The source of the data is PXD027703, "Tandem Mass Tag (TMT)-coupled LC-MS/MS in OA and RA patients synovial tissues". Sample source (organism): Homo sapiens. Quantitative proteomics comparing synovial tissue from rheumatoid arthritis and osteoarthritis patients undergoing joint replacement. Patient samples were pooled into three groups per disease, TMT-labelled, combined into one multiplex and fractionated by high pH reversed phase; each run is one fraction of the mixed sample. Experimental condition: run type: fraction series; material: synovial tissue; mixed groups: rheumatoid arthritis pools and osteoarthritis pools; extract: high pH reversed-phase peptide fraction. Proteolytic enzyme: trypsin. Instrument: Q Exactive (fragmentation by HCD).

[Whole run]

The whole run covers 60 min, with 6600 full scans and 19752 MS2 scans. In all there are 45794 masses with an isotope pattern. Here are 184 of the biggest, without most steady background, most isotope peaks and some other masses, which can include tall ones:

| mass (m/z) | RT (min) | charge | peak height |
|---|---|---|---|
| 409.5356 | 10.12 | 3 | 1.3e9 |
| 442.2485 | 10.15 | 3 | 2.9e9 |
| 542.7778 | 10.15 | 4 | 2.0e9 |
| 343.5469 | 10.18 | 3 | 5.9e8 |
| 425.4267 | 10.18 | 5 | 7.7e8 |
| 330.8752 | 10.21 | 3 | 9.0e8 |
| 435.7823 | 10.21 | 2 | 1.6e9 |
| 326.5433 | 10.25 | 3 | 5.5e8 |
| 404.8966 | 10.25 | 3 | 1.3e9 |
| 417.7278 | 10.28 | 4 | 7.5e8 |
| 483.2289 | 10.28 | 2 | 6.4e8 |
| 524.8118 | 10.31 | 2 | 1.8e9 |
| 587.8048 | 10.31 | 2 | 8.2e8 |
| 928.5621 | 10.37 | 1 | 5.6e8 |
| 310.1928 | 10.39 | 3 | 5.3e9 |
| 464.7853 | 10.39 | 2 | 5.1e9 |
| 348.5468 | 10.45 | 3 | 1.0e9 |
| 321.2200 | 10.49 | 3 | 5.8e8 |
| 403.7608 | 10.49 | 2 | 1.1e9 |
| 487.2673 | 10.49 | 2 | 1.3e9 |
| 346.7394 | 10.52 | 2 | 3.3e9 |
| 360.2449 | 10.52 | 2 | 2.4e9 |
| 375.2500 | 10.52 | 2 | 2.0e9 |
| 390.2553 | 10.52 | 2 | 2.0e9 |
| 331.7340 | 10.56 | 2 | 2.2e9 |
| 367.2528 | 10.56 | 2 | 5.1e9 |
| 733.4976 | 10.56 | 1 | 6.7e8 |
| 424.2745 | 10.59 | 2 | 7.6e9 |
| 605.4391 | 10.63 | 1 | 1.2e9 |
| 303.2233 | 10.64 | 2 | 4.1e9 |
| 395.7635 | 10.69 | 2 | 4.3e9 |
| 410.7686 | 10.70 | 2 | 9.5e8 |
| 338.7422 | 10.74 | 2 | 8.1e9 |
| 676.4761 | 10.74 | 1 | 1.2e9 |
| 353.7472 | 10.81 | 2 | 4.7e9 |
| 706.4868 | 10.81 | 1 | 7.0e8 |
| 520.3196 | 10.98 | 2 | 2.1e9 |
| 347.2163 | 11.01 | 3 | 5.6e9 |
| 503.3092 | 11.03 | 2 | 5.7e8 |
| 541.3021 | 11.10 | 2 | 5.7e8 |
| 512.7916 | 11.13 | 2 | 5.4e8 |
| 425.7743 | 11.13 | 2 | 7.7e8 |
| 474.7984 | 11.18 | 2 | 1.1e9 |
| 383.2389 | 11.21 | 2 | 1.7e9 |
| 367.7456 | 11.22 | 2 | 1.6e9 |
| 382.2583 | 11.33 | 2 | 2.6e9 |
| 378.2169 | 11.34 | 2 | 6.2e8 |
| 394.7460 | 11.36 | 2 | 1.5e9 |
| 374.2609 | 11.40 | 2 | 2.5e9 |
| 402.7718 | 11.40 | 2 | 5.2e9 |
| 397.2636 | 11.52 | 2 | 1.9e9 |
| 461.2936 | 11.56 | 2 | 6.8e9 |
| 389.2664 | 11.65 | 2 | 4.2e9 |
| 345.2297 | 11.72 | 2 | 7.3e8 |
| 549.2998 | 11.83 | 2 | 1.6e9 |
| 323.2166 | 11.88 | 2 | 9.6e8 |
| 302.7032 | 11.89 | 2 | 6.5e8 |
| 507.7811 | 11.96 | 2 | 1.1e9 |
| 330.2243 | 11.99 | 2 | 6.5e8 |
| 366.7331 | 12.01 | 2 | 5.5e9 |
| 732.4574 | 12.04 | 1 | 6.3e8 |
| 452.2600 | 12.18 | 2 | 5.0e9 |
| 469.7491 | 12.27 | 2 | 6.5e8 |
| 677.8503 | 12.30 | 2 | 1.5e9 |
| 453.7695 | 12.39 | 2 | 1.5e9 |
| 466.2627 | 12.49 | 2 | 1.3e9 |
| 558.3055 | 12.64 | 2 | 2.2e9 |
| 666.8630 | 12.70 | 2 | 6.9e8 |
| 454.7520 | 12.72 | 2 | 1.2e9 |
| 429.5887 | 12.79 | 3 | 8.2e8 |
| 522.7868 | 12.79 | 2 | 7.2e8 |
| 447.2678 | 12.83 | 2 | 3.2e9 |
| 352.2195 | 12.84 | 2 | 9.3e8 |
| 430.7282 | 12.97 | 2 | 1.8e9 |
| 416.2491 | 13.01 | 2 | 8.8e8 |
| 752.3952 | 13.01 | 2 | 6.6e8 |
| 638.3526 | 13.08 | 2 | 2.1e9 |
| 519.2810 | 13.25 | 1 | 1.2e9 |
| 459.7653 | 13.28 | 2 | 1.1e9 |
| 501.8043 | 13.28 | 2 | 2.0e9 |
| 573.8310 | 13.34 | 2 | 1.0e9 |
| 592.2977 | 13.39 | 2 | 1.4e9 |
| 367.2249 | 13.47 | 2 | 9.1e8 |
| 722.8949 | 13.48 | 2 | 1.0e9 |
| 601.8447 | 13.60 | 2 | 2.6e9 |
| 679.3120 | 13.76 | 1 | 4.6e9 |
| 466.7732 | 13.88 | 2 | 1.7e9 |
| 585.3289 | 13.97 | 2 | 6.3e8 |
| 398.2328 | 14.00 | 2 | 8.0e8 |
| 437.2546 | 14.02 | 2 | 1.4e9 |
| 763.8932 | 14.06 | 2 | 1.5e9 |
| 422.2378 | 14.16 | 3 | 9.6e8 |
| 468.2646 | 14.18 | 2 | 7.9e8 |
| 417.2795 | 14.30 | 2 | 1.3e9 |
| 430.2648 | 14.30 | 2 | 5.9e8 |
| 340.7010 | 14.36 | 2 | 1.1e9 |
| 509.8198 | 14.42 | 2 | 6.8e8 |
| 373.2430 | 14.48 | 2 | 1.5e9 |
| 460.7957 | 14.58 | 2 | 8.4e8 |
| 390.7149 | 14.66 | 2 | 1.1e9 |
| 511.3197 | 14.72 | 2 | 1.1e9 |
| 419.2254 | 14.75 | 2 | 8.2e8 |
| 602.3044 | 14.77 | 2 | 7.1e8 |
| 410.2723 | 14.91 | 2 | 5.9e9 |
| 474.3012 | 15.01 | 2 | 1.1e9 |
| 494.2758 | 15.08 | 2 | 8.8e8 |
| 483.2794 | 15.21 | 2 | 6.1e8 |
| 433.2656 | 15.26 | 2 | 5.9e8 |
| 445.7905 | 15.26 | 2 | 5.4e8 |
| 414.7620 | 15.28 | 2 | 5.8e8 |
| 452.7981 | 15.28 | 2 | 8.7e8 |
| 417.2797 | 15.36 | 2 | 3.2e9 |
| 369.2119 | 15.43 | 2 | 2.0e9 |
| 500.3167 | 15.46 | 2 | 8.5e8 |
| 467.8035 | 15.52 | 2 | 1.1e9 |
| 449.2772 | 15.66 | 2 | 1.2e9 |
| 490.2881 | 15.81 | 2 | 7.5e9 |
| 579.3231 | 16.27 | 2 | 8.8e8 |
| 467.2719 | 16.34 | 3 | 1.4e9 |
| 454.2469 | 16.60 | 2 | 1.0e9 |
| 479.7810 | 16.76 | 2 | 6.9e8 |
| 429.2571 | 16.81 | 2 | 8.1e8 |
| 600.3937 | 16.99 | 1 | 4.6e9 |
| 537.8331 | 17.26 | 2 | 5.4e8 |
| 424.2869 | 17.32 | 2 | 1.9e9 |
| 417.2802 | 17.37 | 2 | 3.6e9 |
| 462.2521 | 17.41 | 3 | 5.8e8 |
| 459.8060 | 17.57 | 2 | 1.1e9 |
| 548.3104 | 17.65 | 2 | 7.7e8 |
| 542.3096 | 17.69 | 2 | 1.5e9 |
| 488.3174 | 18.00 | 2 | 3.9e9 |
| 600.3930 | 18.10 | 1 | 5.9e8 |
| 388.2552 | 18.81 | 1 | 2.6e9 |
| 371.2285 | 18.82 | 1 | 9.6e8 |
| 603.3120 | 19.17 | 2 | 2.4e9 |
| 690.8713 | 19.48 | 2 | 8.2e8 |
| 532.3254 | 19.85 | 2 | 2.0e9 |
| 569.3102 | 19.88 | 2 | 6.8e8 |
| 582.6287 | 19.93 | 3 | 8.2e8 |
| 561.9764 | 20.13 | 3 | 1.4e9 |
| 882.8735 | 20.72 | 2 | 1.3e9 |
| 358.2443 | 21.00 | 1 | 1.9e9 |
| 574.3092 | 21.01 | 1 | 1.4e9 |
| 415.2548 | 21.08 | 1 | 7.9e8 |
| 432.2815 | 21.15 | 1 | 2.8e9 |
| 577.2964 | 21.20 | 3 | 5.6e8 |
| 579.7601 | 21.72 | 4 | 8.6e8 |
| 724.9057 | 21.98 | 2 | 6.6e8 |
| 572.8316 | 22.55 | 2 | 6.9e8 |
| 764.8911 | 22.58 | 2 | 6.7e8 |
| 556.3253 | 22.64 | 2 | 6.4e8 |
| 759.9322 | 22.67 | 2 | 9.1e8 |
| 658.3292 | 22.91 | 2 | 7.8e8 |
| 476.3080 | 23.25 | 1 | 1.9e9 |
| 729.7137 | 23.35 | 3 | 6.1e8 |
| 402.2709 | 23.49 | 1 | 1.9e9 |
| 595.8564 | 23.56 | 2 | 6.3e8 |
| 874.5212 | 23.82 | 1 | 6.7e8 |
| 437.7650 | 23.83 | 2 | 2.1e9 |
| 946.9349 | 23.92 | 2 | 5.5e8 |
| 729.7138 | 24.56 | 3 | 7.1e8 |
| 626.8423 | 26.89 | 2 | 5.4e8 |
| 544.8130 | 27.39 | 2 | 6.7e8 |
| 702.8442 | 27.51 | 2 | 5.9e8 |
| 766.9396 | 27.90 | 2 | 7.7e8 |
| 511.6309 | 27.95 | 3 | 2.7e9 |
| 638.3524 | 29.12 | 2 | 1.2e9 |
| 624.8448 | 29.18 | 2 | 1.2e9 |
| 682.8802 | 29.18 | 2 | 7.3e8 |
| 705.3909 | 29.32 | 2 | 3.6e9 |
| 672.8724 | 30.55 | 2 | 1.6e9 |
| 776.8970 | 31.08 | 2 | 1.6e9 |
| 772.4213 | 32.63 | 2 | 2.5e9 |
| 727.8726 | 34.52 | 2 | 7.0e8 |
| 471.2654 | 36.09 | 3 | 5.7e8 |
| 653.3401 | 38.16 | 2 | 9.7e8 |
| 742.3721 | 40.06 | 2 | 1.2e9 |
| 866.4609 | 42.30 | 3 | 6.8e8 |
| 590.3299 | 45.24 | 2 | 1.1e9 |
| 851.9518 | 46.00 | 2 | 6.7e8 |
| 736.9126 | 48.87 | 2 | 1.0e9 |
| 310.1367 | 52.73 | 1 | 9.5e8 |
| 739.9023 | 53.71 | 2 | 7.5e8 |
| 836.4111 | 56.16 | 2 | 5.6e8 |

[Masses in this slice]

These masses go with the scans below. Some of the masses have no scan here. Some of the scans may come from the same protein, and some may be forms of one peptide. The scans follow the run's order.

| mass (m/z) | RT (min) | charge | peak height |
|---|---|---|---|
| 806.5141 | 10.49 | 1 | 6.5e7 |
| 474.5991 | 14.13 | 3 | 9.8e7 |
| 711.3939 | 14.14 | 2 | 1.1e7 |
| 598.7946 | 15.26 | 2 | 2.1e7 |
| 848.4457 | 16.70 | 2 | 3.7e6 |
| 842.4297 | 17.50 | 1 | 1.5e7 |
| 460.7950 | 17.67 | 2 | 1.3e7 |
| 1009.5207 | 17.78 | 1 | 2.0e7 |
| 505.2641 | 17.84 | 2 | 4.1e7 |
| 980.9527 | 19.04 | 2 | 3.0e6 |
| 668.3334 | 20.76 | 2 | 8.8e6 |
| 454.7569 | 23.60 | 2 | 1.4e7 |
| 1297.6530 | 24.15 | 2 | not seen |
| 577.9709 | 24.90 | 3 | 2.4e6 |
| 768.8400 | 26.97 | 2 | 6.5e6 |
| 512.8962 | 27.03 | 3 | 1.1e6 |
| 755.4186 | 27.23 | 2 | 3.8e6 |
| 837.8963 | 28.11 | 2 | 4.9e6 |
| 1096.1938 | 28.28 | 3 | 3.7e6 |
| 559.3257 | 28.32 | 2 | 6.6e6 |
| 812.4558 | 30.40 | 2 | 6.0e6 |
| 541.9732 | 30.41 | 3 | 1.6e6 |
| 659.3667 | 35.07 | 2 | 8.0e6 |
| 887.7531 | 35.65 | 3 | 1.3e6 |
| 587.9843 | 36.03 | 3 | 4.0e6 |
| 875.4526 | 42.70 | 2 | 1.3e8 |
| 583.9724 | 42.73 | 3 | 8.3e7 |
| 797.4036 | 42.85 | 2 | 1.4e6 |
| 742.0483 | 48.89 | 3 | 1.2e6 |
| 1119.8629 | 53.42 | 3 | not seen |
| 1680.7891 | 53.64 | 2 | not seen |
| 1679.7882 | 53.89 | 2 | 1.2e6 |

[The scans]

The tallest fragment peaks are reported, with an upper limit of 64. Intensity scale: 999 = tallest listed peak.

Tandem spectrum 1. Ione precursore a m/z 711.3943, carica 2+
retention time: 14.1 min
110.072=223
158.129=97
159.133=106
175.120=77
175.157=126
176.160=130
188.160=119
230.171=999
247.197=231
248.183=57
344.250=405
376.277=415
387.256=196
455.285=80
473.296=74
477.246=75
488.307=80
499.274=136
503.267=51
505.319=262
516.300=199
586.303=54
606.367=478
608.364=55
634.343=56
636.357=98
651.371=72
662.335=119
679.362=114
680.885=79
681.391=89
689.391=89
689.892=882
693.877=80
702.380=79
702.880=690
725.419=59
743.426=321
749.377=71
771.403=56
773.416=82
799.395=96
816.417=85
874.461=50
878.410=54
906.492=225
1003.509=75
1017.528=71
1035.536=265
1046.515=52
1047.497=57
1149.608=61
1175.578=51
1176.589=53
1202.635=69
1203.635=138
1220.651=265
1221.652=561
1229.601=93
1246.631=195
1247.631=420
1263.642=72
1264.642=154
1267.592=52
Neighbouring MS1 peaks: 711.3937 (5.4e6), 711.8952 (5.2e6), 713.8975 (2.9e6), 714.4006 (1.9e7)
Peak assignments: imm H (110.072) | tag ion (230.171) | y1 (376.277) | b1 (387.256) | a2 (488.307) | b2-NH3 (499.274) | y2 (505.319) | b2 (516.300) | y3 (606.367) | a3 (651.371) | b3-NH3 (662.335) | b3 (679.362) | precursor-NH3^2+ (702.880) | y4-H2O (725.419) | y4 (743.426) | b4-NH3 (799.395) | b4 (816.417) | y5 (906.492) | y6-H2O (1017.528) | y6 (1035.536) | b6 (1046.515)
Leading candidate: (+229.16)-R(+0.98)EYHTEK(+229.16) - 90%
Source protein: Fibrinogen alpha chain (FGA, P02671)

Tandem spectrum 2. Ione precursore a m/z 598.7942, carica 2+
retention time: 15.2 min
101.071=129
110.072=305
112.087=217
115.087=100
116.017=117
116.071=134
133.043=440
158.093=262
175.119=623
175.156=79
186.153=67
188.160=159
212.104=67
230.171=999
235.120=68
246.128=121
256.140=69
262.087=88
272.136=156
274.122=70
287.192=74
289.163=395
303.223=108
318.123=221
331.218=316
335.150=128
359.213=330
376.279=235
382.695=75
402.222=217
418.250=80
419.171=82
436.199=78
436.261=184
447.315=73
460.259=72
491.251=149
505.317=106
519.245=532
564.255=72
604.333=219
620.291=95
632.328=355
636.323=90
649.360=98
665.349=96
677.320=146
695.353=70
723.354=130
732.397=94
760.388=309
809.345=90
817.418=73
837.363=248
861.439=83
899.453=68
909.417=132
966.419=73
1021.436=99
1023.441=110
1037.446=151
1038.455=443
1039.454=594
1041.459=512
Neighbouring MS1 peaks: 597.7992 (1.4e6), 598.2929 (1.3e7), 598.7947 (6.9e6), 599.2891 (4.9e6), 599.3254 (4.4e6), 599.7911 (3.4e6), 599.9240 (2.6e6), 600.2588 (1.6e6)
Peak assignments: imm R-NH3 (112.087) | y1-NH3 (158.093) | y1 (175.119) | tag ion (230.171) | y2-NH3 (272.136) | b1 (287.192) | y2 (289.163) | b2 (402.222) | b4 (636.323) | b5 (723.354)
Leading candidate: (+229.16)-GDFSSANNR - 90%
Source protein: Fibrinogen alpha chain (FGA, P02671)
Apparently also in the isolation window: (+229.16)-EC(+57.02)LQTC(+57.02)R, charge 2, m/z 598.29; its peaks: y2 (335.150) | y3 (436.199) | b2 (519.245) | y4 (564.255) | b3 (632.328) | b4 (760.388) | b5 (861.439)

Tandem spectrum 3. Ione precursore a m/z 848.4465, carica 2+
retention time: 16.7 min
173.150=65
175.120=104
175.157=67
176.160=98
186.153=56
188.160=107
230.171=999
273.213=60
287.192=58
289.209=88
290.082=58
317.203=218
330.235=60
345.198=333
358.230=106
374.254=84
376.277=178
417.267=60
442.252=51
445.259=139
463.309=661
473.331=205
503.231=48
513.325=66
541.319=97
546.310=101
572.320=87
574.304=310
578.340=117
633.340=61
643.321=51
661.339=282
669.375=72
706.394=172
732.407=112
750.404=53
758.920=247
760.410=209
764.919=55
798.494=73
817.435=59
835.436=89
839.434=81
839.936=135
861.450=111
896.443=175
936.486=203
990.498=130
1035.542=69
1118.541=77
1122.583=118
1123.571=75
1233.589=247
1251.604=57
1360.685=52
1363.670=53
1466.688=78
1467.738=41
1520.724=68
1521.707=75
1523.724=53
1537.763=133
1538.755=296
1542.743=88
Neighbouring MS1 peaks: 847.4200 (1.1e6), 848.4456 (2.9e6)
Peak assignments: tag ion (230.171) | a1 (289.209) | b1 (317.203) | y1 (376.277) | a2 (417.267) | b2 (445.259) | y2 (463.309) | a3 (546.310) | b3 (574.304) | y3 (578.340) | a4 (633.340) | b4-H2O (643.321) | b4 (661.339) | y4 (706.394) | a5 (732.407) | b5 (760.410) | y5-H2O (817.435) | y5 (835.436) | precursor-H2O^2+ (839.434) | precursor-NH3^2+ (839.936) | b6 (861.450) | y6 (936.486) | b7 (990.498) | y7 (1035.542) | b8 (1118.541) | y8 (1122.583) | b9 (1233.589)
Leading candidate: (+229.16)-SQESVTEQDSK(+229.16) - 99%
Source protein: Immunoglobulin kappa light chain (P0DOX7) (or a close relative)

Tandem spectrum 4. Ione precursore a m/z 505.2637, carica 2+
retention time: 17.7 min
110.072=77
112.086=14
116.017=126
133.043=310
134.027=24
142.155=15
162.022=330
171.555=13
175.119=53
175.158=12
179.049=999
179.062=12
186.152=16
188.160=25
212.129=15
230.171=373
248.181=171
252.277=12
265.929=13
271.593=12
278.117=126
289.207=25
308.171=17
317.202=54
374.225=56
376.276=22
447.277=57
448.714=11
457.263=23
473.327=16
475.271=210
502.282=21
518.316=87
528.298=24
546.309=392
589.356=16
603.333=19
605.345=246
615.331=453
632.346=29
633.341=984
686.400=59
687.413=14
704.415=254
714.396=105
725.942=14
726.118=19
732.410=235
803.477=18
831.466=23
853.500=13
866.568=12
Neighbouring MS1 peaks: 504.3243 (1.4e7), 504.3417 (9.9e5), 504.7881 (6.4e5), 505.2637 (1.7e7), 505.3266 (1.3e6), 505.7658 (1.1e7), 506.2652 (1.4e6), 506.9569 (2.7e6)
Peak assignments: imm C(cam) (133.043) | y1 (179.049) | tag ion (230.171) | y2 (278.117) | a1 (289.207) | b1 (317.202) | b2 (374.225) | a3 (447.277) | b3-H2O (457.263) | b3 (475.271) | a4 (518.316) | b4-H2O (528.298) | b4 (546.309) | a5 (605.345) | b5-H2O (615.331) | b5 (633.341) | a6 (704.415) | b6-H2O (714.396) | b6 (732.410)
Leading candidate: (+229.16)-SGTASVVC(+57.02) - 99%
Source protein: Immunoglobulin kappa light chain (P0DOX7) (or a close relative)

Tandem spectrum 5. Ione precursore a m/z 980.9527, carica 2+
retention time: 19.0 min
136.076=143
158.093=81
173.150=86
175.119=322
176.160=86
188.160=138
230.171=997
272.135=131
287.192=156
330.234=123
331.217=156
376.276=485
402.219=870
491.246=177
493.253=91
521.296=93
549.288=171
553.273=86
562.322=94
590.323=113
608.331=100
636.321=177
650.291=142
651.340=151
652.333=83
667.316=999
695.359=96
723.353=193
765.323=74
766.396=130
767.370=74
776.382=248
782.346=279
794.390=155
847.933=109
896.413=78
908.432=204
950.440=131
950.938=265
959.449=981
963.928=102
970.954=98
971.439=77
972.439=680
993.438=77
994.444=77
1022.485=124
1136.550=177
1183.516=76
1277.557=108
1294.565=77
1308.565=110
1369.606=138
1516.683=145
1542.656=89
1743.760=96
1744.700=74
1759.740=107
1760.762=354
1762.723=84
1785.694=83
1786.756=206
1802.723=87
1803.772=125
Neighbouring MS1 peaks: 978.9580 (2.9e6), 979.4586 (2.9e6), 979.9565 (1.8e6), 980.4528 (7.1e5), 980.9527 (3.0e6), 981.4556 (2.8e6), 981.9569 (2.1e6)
Relative to scan 2, the neutral mass is about 764.32 Da heavier. Recurring here: that scan's b1, b2, b4, b5 and y1.
Peak assignments: imm Y (136.076) | y1-NH3 (158.093) | y1 (175.119) | tag ion (230.171) | y2-NH3 (272.135) | b1 (287.192) | b2 (402.219) | a3 (521.296) | b3 (549.288) | y4 (553.273) | b4 (636.321) | y5-NH3 (650.291) | y5 (667.316) | a5 (695.359) | b5 (723.353) | y6-NH3 (765.323) | a6 (766.396) | b6-H2O (776.382) | y6 (782.346) | b6 (794.390) | b7 (908.432) | precursor-NH3^2+ (972.439) | b10-NH3 (1277.557) | y11-NH3 (1308.565) | y13-NH3 (1542.656)
Leading candidate: (+229.16)-GDFSSANN(+0.98)RDNTYNR - 55%; or (+229.16)-GDFSSANNR(+0.98)DNTYNR - 30%
Source protein: Fibrinogen alpha chain (FGA, P02671)

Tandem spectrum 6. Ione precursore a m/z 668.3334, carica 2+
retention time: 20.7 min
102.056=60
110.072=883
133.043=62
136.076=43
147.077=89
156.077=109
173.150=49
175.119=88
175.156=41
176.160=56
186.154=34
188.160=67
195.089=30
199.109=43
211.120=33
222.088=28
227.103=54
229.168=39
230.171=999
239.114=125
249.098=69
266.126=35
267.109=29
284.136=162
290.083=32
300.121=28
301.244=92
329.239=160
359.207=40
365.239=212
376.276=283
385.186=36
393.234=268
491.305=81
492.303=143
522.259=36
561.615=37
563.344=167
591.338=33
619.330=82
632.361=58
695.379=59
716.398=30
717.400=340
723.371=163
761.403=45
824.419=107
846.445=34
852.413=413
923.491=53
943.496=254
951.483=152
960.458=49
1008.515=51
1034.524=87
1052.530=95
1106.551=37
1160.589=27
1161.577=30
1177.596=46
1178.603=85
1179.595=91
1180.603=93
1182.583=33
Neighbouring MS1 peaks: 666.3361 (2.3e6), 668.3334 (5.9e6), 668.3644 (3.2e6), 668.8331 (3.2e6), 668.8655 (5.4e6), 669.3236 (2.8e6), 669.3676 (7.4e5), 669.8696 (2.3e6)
Peak assignments: imm E (102.056) | imm H (110.072) | imm C(cam) (133.043) | imm Y (136.076) | y1 (147.077) | tag ion (230.171) | y2-H2O (266.126) | y2-NH3 (267.109) | y2 (284.136) | a1 (301.244) | b1 (329.239) | y3 (385.186) | b2 (492.303) | b3 (563.344) | a4 (695.379) | b4 (723.371) | a5 (824.419) | b5 (852.413) | a6 (923.491) | b6 (951.483) | b7-H2O (1034.524) | b7 (1052.530)
Leading candidate: (+229.16)-VYAC(+57.02)EVTHQ - 99%
Source protein: Immunoglobulin kappa light chain (P0DOX7) (or a close relative)

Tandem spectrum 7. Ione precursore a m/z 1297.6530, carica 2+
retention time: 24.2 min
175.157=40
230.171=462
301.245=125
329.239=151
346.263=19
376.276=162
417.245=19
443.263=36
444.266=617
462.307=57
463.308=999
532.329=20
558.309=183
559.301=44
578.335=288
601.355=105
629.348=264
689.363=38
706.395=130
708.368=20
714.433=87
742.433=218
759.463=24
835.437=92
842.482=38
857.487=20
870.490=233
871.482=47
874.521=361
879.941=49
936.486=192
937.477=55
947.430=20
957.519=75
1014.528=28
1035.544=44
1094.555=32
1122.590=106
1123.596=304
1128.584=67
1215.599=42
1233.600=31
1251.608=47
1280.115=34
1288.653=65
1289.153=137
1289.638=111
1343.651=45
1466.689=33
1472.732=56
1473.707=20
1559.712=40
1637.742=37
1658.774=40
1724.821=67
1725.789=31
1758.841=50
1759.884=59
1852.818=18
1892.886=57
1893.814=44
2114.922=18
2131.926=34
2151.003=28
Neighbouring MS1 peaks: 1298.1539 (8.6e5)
Compared with scan 3, the neutral mass is about 898.41 Da heavier. Recurring here: that scan's y1, y2, y3, y4, y5, y6, y7 and y8. Moved by the same mass: that scan's b1 to 1215.599 (b10 here), b3 to 1472.732 (b12 here), b6 to 1759.884 (b15 here).
Peak assignments: tag ion (230.171) | a1 (301.245) | b1 (329.239) | y1 (376.276) | b2 (444.266) | y2 (463.308) | b3 (558.309) | y3 (578.335) | a4 (601.355) | b4 (629.348) | y4-NH3 (689.363) | y4 (706.395) | a5 (714.433) | b5 (742.433) | y5 (835.437) | b6 (870.490) | y6 (936.486) | b7 (957.519) | b8 (1014.528) | y7 (1035.544) | y8 (1122.590) | b9 (1128.584) | b10 (1215.599) | y9-H2O (1233.600) | precursor-H2O^2+ (1288.653) | precursor-NH3^2+ (1289.153) | b12 (1472.732) | y14 (1724.821) | b15 (1759.884)
Leading candidate: (+229.16)-VDNALQSGNSQESVTEQDSK(+229.16) - 99%
Source protein: Immunoglobulin kappa light chain (P0DOX7) (or a close relative)

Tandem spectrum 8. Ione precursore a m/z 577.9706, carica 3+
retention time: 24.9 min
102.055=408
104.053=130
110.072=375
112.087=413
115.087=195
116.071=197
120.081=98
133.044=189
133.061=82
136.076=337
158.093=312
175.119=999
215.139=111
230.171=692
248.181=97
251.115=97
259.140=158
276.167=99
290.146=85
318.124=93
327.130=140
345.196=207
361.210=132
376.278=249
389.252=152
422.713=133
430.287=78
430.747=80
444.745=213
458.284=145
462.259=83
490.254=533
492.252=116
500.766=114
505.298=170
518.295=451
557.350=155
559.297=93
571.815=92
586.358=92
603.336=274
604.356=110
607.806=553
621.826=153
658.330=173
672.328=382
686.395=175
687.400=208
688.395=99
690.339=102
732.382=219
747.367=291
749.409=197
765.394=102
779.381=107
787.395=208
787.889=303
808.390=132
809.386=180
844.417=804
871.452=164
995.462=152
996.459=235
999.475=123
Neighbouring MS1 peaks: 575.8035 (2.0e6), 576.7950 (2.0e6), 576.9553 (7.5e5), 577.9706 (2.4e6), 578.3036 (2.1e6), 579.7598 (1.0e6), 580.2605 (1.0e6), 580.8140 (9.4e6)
Peak assignments: imm E (102.055) | imm M (104.053) | imm R-NH3 (112.087) | y1-NH3 (158.093) | y1 (175.119) | int(IT) (215.139) | tag ion (230.171) | y2-NH3 (259.140) | y2 (276.167) | int(PGGN(+0.98)) (327.130) | b1 (361.210) | y3 (389.252) | y8^2+ (422.713) | b5^2+ (444.745) | a2 (462.259) | b2 (490.254) | y9-NH3^2+ (492.252) | y9^2+ (500.766) | y4 (518.295) | b3 (603.336) | b9^2+ (607.806) | y11^2+ (621.826) | b10^2+ (672.328) | y6 (690.339) | b4 (732.382) | y7 (747.367) | y8 (844.417) | b5-NH3 (871.452)
Leading candidate: (+229.16)-MELERPGGN(+0.98)EITR - 99%
Source protein: Fibrinogen alpha chain (FGA, P02671)

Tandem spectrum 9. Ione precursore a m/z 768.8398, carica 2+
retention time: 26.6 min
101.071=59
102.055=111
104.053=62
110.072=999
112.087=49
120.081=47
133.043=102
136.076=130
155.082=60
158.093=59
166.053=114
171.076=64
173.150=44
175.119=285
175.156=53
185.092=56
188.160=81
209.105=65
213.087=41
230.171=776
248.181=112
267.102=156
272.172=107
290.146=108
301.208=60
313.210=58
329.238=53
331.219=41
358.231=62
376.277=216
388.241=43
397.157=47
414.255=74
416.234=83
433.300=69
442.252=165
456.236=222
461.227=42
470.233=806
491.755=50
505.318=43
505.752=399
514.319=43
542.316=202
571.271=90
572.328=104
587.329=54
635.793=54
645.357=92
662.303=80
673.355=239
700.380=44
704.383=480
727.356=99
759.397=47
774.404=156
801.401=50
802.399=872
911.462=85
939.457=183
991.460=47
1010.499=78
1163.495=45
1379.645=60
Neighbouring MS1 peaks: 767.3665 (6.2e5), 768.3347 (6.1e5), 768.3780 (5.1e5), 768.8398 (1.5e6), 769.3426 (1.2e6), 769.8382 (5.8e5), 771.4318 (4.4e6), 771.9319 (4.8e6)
Peak assignments: imm Q (101.071) | imm E (102.055) | imm M (104.053) | imm H (110.072) | y1 (166.053) | int(HA) (209.105) | tag ion (230.171) | y2 (267.102) | b2 (414.255) | b6-H2O^2+ (461.227) | b6^2+ (470.233) | b7^2+ (505.752) | a3 (514.319) | b3 (542.316) | b8^2+ (571.271) | b9^2+ (635.793) | a4 (645.357) | b4 (673.355) | a5 (774.404) | b5 (802.399) | a6 (911.462) | b6 (939.457) | b7 (1010.499)
Leading candidate: (+229.16)-PSQMEHAMETM(+15.99) - 99%
Source protein: Protein S100-A10 (S100A10, P60903)

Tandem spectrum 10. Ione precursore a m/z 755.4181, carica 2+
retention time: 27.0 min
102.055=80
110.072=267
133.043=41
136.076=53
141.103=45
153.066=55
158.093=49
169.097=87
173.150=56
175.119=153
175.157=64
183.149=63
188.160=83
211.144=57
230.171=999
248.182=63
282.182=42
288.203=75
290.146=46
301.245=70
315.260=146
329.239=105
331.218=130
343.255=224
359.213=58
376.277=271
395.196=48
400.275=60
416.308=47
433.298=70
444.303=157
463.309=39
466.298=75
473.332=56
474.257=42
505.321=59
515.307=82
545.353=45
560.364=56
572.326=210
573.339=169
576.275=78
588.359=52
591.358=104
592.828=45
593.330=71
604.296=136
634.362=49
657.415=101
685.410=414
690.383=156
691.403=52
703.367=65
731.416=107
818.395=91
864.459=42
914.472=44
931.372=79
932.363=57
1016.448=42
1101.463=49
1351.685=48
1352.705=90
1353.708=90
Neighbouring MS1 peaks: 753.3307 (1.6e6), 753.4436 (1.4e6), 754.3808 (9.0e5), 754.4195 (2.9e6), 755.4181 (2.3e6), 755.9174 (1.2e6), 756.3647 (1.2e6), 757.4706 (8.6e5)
Peak assignments: imm E (102.055) | tag ion (230.171) | b1 (331.218) | y1 (376.277) | a2 (416.308) | b2 (444.303) | y2 (505.321) | y3 (634.362) | y5 (864.459)
Leading candidate: (+229.16)-TLAMTEEEK(+229.16) - 85%
Source protein: Elongation factor Tu, mitochondrial (TUFM, P49411)

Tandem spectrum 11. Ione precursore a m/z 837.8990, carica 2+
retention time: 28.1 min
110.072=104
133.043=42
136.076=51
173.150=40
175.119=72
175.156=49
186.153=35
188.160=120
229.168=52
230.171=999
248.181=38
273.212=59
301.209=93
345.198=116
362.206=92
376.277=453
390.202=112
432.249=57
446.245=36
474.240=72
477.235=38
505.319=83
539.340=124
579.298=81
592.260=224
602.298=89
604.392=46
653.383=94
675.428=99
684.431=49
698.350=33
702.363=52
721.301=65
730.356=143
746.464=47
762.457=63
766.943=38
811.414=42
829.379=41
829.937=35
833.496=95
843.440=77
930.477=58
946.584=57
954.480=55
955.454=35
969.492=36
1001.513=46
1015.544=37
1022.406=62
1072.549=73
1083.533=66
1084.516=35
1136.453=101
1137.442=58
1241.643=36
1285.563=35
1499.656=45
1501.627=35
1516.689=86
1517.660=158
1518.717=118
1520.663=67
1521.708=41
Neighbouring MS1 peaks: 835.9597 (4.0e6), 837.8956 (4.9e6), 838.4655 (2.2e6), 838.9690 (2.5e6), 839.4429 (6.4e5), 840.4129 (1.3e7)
Peak assignments: imm C(cam) (133.043) | imm Y (136.076) | tag ion (230.171) | a1 (362.206) | y1 (376.277) | b1 (390.202) | b2 (477.235) | y2 (539.340) | b3 (592.260) | y3 (653.383) | b4 (721.301) | precursor-NH3^2+ (829.379) | b6 (1022.406) | y6 (1083.533) | b7 (1136.453)
Leading candidate: (+229.16)-C(+57.02)SDEDWNYK(+229.16) - 99%
Source protein: Fibrinogen alpha chain (FGA, P02671)

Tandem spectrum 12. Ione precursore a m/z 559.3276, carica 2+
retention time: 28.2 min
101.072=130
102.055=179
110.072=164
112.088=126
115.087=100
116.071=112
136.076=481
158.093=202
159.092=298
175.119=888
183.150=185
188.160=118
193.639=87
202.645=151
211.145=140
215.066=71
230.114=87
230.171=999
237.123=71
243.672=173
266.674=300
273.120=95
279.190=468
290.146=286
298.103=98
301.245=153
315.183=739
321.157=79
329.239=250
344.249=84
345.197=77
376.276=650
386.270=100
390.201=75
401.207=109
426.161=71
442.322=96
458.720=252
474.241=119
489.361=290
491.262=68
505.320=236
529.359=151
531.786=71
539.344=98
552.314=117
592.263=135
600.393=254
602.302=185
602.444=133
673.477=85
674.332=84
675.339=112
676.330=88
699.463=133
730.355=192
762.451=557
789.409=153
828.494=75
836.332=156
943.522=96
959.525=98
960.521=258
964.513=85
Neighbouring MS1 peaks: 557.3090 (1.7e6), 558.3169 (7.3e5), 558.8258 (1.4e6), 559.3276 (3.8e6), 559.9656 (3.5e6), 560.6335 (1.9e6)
Peak assignments: imm E (102.055) | imm R-NH3 (112.088) | y1-NH3 (158.093) | y1 (175.119) | tag ion (230.171) | y2-NH3 (273.120) | y2 (290.146) | a1 (301.245) | b1 (329.239) | b2 (442.322) | b3 (529.359) | b4 (600.393) | y6 (676.330) | b5 (699.463) | y7 (789.409) | b6 (828.494) | b7 (943.522)
Leading candidate: (+229.16)-VLSAVEDR - 99%
Source protein: E3 ubiquitin-protein ligase TRIM47 (TRIM47, Q96LD4)

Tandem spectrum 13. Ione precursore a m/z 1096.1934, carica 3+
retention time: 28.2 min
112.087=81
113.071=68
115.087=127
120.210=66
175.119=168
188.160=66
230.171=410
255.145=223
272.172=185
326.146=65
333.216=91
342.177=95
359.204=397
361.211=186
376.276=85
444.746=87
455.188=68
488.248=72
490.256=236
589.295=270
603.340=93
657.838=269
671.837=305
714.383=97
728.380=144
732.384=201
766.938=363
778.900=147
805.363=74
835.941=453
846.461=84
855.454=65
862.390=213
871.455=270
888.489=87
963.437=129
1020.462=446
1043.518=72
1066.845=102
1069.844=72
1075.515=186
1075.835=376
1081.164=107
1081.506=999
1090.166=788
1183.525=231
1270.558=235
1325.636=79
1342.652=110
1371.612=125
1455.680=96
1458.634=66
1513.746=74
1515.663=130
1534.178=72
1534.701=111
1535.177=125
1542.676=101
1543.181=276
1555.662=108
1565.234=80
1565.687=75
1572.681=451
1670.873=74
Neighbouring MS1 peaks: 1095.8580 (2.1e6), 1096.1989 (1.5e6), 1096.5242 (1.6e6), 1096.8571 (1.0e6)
Peak assignments: imm R-NH3 (112.087) | y1 (175.119) | tag ion (230.171) | y2-NH3 (255.145) | y2 (272.172) | int(PGGN) (326.146) | a1 (333.216) | y3-NH3 (342.177) | y3 (359.204) | b1 (361.211) | b5^2+ (444.746) | int(PGGNE) (455.188) | y4 (488.248) | b2 (490.256) | y5 (589.295) | b3 (603.340) | b10^2+ (671.837) | b11^2+ (728.380) | b4 (732.384) | b12^2+ (778.900) | y7 (805.363) | y8 (862.390) | b5-NH3 (871.455) | b5 (888.489) | y9 (963.437) | y10 (1020.462) | y11 (1183.525) | y12 (1270.558) | b10-NH3 (1325.636) | b10 (1342.652) | y13 (1371.612) | y14 (1458.634) | y15 (1515.663) | y16-NH3 (1555.662) | y16 (1572.681)
Leading candidate: (+229.16)-MELERPGGNEITRGGSTSYGTGSETESPR isolated at M+2 - 99%
Source protein: Fibrinogen alpha chain (FGA, P02671)

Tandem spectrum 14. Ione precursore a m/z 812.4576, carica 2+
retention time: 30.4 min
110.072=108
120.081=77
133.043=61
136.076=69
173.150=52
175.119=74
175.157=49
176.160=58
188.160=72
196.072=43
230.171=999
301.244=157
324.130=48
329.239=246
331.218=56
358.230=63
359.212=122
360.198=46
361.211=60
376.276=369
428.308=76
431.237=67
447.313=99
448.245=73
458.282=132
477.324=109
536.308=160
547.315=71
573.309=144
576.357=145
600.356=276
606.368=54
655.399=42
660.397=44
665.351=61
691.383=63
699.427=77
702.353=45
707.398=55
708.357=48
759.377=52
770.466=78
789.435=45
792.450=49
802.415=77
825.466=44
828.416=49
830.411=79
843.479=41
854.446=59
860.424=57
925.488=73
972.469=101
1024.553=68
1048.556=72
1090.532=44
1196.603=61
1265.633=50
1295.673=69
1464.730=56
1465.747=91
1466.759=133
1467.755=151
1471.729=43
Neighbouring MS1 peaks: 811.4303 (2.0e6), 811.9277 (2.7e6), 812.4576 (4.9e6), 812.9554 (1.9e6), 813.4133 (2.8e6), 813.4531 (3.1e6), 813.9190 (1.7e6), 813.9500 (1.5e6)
Peak assignments: imm Y (136.076) | tag ion (230.171) | a1 (301.244) | b1 (329.239) | y1 (376.276) | b2 (428.308) | y2 (447.313) | y3 (576.357) | b4 (600.356) | y4 (691.383) | b5 (699.427) | b6 (770.466) | y5 (854.446) | y6 (925.488) | y7 (1024.553) | b8 (1048.556) | y9 (1196.603) | y10 (1295.673)
Leading candidate: (+229.16)-VVGDVAYDEAK(+229.16) - 99%
Source protein: C-1-tetrahydrofolate synthase, cytoplasmic (MTHFD1, P11586)
Apparently also in the isolation window: (+229.16)-EVDEGAWETK(+229.16), charge 2, m/z 811.43; its peaks: b2 (458.282) | y2 (477.324) | b3 (573.309) | y3 (606.368) | b4 (702.353) | b5 (759.377) | y4 (792.450) | b6 (830.411)

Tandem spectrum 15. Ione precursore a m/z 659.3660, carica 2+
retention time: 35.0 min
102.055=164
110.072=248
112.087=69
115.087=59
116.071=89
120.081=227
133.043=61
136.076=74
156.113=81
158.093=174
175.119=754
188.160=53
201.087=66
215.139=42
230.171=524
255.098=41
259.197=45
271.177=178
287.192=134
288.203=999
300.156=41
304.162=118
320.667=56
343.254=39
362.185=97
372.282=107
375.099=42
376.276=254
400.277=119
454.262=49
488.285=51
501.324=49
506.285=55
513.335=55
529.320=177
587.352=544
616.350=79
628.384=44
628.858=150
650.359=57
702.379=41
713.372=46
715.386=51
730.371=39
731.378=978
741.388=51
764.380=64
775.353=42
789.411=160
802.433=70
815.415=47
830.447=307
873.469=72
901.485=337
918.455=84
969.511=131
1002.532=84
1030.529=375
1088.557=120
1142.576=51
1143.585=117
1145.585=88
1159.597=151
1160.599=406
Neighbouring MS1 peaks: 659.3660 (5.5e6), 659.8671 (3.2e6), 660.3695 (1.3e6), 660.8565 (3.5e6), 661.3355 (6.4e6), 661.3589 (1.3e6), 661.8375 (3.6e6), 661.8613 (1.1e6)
Peak assignments: imm E (102.055) | imm R-NH3 (112.087) | y1-NH3 (158.093) | y1 (175.119) | int(AE) (201.087) | tag ion (230.171) | a1 (259.197) | y2-NH3 (271.177) | b1 (287.192) | y2 (288.203) | int(VAE) (300.156) | a2 (372.282) | b2 (400.277) | y4 (488.285) | a3 (501.324) | b3 (529.320) | y5 (587.352) | b4 (616.350) | precursor-H2O^2+ (650.359) | y6 (702.379) | b5-H2O (713.372) | b5 (731.378) | y7 (789.411) | b6 (830.447) | b7 (901.485) | y8 (918.455) | a8 (1002.532) | b8 (1030.529)
Leading candidate: (+229.16)-GLESDVAELR - 99%
Source protein: Lamin-B2 (LMNB2, Q03252)

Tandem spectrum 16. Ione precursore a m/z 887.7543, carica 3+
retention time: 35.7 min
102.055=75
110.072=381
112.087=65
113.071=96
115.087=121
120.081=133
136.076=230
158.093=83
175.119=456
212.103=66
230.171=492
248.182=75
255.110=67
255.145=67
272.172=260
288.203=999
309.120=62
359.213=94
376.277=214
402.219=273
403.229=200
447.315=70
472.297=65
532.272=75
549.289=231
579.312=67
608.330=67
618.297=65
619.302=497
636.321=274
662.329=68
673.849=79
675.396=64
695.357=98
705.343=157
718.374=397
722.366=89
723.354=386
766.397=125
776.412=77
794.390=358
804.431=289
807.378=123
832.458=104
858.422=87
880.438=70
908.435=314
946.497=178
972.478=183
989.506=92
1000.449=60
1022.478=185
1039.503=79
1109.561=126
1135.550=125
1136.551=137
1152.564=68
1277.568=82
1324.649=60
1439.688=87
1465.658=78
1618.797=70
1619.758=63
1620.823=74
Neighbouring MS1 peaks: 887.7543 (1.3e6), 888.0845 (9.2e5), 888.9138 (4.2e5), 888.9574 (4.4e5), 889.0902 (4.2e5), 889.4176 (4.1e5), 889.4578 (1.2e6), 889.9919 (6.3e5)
Peak assignments: imm E (102.055) | imm R-NH3 (112.087) | imm F (120.081) | imm Y (136.076) | y1-NH3 (158.093) | y1 (175.119) | tag ion (230.171) | y2 (288.203) | b2 (402.219) | y3 (403.229) | y4 (532.272) | b3 (549.289) | y5 (619.302) | b4 (636.321) | a5 (695.357) | b5-H2O (705.343) | y6 (718.374) | b5 (723.354) | a6 (766.397) | b6 (794.390) | a7 (880.438) | b7 (908.435) | y8-NH3 (972.478) | y8 (989.506) | b8 (1022.478) | y9-NH3 (1135.550) | y9-NH3 13C (1136.551) | y9 (1152.564) | y12-NH3 (1465.658)
Leading candidate: (+229.16)-GDFSSANNRDNTYN(+0.98)RVSEDLR isolated at M+1 - 90%
Source protein: Fibrinogen alpha chain (FGA, P02671)

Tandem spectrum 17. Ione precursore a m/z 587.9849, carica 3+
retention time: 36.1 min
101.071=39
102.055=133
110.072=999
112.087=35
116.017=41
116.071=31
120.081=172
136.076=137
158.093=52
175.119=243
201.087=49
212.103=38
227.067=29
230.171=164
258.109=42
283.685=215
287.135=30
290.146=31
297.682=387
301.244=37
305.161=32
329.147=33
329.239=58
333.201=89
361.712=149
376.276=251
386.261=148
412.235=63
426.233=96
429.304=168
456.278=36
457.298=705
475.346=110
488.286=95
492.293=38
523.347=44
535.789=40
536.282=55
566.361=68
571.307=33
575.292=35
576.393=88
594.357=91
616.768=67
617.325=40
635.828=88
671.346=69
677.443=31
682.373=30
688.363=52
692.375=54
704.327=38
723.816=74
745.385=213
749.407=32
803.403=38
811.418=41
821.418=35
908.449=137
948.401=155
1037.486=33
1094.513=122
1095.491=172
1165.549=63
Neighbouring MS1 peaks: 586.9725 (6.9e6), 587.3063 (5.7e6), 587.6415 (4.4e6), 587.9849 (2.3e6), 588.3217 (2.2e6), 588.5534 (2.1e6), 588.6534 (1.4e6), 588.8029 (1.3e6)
Peak assignments: imm E (102.055) | imm R-NH3 (112.087) | imm F (120.081) | y1-NH3 (158.093) | y1 (175.119) | tag ion (230.171) | y2-NH3 (305.161) | b2-NH3 (456.278) | y4 (492.293) | b7^2+ (535.789) | b8^2+ (571.307) | b9^2+ (635.828) | b10^2+ (671.346) | b4-NH3 (682.373) | y6 (692.375) | y7-H2O (803.403) | b5-NH3 (811.418) | y7 (821.418)
Leading candidate: (+229.16)-SRPEELEAEAVFR - 90%
Source protein: Dihydropyrimidinase-related protein 3 (DPYSL3, Q14195) (or a close relative)

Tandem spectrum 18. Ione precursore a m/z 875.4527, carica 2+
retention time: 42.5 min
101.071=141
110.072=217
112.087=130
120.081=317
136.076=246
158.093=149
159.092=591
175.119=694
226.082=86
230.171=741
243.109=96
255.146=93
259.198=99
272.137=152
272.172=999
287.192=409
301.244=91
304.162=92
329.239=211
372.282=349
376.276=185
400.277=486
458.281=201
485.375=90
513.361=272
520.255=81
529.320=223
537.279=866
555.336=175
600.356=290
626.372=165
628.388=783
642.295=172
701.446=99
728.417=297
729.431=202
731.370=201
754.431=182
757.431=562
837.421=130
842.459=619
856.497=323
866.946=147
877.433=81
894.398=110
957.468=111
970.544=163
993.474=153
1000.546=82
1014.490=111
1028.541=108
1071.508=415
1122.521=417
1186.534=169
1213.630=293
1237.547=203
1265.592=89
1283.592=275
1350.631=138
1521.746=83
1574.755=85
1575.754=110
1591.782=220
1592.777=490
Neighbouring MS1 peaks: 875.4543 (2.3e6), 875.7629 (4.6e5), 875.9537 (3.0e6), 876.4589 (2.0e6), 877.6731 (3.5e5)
Peak assignments: imm Q (101.071) | imm R-NH3 (112.087) | imm F (120.081) | y1-NH3 (158.093) | y1 (175.119) | tag ion (230.171) | int(NQ) (243.109) | a1 (259.198) | y2-NH3 (272.137) | b1 (287.192) | a2 (372.282) | b2 (400.277) | b3 (513.361) | y4-NH3 (520.255) | y4 (537.279) | b4 (628.388) | a5 (729.431) | b5 (757.431) | b6 (856.497) | precursor-NH3^2+ (866.946) | b7 (970.544) | y8 (993.474) | y9 (1122.521) | b9 (1213.630) | y10 (1237.547) | y11 (1350.631)
Leading candidate: (+229.16)-GLIDEVNQDFTNR - 99%
Source protein: Fibrinogen alpha chain (FGA, P02671)

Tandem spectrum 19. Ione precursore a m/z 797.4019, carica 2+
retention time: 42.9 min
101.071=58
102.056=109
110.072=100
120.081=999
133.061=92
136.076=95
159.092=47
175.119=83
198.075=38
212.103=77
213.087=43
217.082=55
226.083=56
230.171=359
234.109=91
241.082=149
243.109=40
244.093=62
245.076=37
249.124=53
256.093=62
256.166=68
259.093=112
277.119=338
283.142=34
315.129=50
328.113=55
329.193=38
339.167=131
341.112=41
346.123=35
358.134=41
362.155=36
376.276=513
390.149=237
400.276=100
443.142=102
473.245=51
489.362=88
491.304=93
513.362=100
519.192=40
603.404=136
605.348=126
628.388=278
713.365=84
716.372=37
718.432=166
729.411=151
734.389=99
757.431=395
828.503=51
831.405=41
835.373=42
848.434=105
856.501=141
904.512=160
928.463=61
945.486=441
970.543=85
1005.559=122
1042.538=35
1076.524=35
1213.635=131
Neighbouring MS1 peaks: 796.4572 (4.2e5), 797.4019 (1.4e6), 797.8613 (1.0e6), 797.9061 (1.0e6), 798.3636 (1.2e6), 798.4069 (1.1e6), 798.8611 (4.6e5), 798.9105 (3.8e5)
Relative to scan 18, the neutral mass is about 156.10 Da lighter. Shared peaks include scan 18's b2, b3, b4, b5, b6, b7 and b9.
Peak assignments: imm Q (101.071) | imm E (102.056) | imm F (120.081) | y1 (133.061) | y2-NH3 (217.082) | tag ion (230.171) | y2 (234.109) | int(NQD) (358.134) | b2 (400.276) | b3 (513.362) | b4 (628.388) | b5 (757.431) | a6 (828.503) | b6 (856.501) | b7 (970.543) | b9 (1213.635)
Leading candidate: (+229.16)-GLIDEVNQDFTN - 99%
Source protein: Fibrinogen alpha chain (FGA, P02671)

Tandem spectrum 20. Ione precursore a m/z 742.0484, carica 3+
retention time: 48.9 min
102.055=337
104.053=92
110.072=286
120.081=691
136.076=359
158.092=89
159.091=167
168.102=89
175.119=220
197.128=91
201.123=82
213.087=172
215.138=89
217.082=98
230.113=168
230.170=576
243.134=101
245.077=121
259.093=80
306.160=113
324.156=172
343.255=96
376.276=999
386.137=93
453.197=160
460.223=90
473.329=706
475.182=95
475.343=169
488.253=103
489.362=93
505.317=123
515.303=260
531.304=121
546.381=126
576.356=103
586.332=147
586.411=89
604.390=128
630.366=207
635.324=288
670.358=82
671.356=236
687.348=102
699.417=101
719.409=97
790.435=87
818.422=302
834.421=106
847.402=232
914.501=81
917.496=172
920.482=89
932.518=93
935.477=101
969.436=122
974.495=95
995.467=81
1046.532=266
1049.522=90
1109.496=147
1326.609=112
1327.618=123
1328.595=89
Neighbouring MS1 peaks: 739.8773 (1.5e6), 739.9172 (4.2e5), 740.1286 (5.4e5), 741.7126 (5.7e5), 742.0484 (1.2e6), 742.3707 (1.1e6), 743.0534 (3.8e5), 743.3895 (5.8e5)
Peak assignments: imm E (102.055) | imm F (120.081) | tag ion (230.170) | y1 (376.276) | y2 (473.329) | int(PDFD) (475.182) | b2 (488.253) | y3 (586.411) | b3 (635.324) | b5 (847.402) | b7 (1109.496)
Leading candidate: (+229.16)-EEFPDFDEETGILPK(+229.16) - 75%
Source protein: ATP-dependent RNA helicase DHX8 (DHX8, Q14562), if the peptide is right

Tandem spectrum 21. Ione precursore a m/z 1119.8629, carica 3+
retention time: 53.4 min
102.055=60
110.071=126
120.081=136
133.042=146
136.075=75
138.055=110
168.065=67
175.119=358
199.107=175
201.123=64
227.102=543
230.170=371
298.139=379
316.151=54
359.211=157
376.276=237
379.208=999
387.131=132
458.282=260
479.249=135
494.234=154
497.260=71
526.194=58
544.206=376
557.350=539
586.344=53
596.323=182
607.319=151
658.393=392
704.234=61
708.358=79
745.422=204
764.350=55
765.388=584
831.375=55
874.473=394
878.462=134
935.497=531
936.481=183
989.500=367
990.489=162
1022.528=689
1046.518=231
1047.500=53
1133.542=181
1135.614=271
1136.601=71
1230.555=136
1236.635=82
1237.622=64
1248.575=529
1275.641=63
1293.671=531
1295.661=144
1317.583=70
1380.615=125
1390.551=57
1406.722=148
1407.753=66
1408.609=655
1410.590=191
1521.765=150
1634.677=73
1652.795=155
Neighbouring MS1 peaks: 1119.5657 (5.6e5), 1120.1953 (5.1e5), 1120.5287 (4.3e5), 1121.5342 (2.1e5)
Peak assignments: imm E (102.055) | imm F (120.081) | imm C(cam) (133.042) | y1 (175.119) | int(PE-CO) (199.107) | int(VT) (201.123) | int(PE) (227.102) | tag ion (230.170) | int(PEA) (298.139) | b1 (359.211) | y3 (379.208) | int(C(+57.02)PE) (387.131) | b2 (458.282) | y4 (494.234) | int(PEAMD) (544.206) | b3 (557.350) | y5 (607.319) | b4 (658.393) | y6 (708.358) | b5 (745.422) | y7 (765.388) | b6 (874.473) | y8 (878.462) | y9 (935.497) | b7 (989.500) | y10 (1022.528) | b8 (1046.518) | b9 (1133.542) | y11 (1135.614) | b10-H2O (1230.555) | y12 (1236.635) | b10 (1248.575) | y13 (1293.671) | a11 (1380.615) | b11 (1408.609) | y15 (1521.765) | b13 (1634.677)
Leading candidate: (+229.16)-EVVTSEDGSDC(+57.02)PEAMDLGTLSGIGTLDGFR - 99%
Source protein: Fibrinogen alpha chain (FGA, P02671)

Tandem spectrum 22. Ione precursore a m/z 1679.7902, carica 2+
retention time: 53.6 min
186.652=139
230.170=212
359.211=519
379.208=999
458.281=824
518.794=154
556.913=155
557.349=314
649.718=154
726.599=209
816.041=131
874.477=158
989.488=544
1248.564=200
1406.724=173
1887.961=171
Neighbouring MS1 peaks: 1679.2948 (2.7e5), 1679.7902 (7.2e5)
Peak assignments: tag ion (230.170) | b1 (359.211) | y3 (379.208) | b2 (458.281) | b3 (557.349) | b6 (874.477) | b7 (989.488) | b10 (1248.564)
Leading candidate: (+229.16)-EVVTSEDGSDC(+57.02)PEAMDLGTLSGIGTLDGFR isolated at M+1 - 60%
Source protein: Fibrinogen alpha chain (FGA, P02671), if the peptide is right

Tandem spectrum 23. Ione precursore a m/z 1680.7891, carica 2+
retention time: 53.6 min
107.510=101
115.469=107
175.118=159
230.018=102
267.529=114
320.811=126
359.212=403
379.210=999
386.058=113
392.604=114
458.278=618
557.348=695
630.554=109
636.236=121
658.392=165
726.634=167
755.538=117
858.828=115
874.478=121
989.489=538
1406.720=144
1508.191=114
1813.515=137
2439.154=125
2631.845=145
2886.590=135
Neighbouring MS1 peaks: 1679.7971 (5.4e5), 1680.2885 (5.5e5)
Peak assignments: y1 (175.118) | b1 (359.212) | y3 (379.210) | b2 (458.278) | b3 (557.348) | b4 (658.392) | b6 (874.478) | b7 (989.489)
Leading candidate: (+229.16)-EVVTSEDGSDC(+57.02)PEAMDLGTLSGIGTLDGFR isolated at M+3 - 90%
Source protein: Fibrinogen alpha chain (FGA, P02671)

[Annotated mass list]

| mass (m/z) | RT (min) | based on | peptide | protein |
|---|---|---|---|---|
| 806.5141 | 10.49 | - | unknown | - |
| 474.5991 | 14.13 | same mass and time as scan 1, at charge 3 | (+229.16)-R(+0.98)EYHTEK(+229.16) | FGA |
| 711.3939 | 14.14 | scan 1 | (+229.16)-R(+0.98)EYHTEK(+229.16) | FGA |
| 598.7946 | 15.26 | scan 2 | (+229.16)-GDFSSANNR | FGA |
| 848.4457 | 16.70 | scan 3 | (+229.16)-SQESVTEQDSK(+229.16) | Immunoglobulin kappa light chain (P0DOX7) (or a close relative) |
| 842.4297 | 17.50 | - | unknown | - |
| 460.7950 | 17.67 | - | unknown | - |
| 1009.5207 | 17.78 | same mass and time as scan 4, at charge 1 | (+229.16)-SGTASVVC(+57.02) | Immunoglobulin kappa light chain (P0DOX7) (or a close relative) |
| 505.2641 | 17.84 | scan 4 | (+229.16)-SGTASVVC(+57.02) | Immunoglobulin kappa light chain (P0DOX7) (or a close relative) |
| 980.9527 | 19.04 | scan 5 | (+229.16)-GDFSSANN(+0.98)RDNTYNR (site uncertain) | FGA |
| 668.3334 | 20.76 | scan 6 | (+229.16)-VYAC(+57.02)EVTHQ | Immunoglobulin kappa light chain (P0DOX7) (or a close relative) |
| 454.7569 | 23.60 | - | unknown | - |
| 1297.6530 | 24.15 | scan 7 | (+229.16)-VDNALQSGNSQESVTEQDSK(+229.16) | Immunoglobulin kappa light chain (P0DOX7) (or a close relative) |
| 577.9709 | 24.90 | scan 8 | (+229.16)-MELERPGGN(+0.98)EITR | FGA |
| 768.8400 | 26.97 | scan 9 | (+229.16)-PSQMEHAMETM(+15.99) | S100A10 |
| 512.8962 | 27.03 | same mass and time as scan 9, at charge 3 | (+229.16)-PSQMEHAMETM(+15.99) | S100A10 |
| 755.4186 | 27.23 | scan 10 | (+229.16)-TLAMTEEEK(+229.16) | TUFM |
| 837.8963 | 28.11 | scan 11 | (+229.16)-C(+57.02)SDEDWNYK(+229.16) | FGA |
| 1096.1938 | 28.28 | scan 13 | (+229.16)-MELERPGGNEITRGGSTSYGTGSETESPR isolated at M+2 | FGA |
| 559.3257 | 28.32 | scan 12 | (+229.16)-VLSAVEDR | TRIM47 |
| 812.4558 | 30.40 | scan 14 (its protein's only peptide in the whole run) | (+229.16)-VVGDVAYDEAK(+229.16) | MTHFD1 (rests on one peptide) |
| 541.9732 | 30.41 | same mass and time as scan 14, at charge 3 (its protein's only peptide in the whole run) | (+229.16)-VVGDVAYDEAK(+229.16) | MTHFD1 (rests on one peptide) |
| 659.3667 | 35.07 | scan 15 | (+229.16)-GLESDVAELR | LMNB2 |
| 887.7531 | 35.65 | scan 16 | (+229.16)-GDFSSANNRDNTYN(+0.98)RVSEDLR isolated at M+1 | FGA |
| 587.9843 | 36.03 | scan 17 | (+229.16)-SRPEELEAEAVFR | DPYSL3 (or a close relative) |
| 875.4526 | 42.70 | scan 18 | (+229.16)-GLIDEVNQDFTNR | FGA |
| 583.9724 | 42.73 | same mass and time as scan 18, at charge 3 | (+229.16)-GLIDEVNQDFTNR | FGA |
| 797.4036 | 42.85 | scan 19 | (+229.16)-GLIDEVNQDFTN | FGA |
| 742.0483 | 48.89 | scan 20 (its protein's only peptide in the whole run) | (+229.16)-EEFPDFDEETGILPK(+229.16) (uncertain) | DHX8, if the peptide is right (rests on one peptide) |
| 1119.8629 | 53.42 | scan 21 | (+229.16)-EVVTSEDGSDC(+57.02)PEAMDLGTLSGIGTLDGFR | FGA |
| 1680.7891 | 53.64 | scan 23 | (+229.16)-EVVTSEDGSDC(+57.02)PEAMDLGTLSGIGTLDGFR isolated at M+3 | FGA |
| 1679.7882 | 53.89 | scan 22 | (+229.16)-EVVTSEDGSDC(+57.02)PEAMDLGTLSGIGTLDGFR isolated at M+1 (uncertain) | FGA, if the peptide is right |

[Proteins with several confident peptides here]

- Scans 1, 2, 5, 8, 11, 13, 16, 18, 19, 21 and 23: 10 peptides of Fibrinogen alpha chain (FGA, P02671). These scans cover residues 55-63, 72-84, 115-135, 259-287, 426-432 and 481-510 of its 866 residues. Scan 22 may belong here too.
- Scans 3, 4, 6 and 7: 4 peptides of Immunoglobulin kappa light chain (P0DOX7). These scans cover residues 127-134, 150-169 and 191-199 of its 214 residues. Each could also come from a close relative.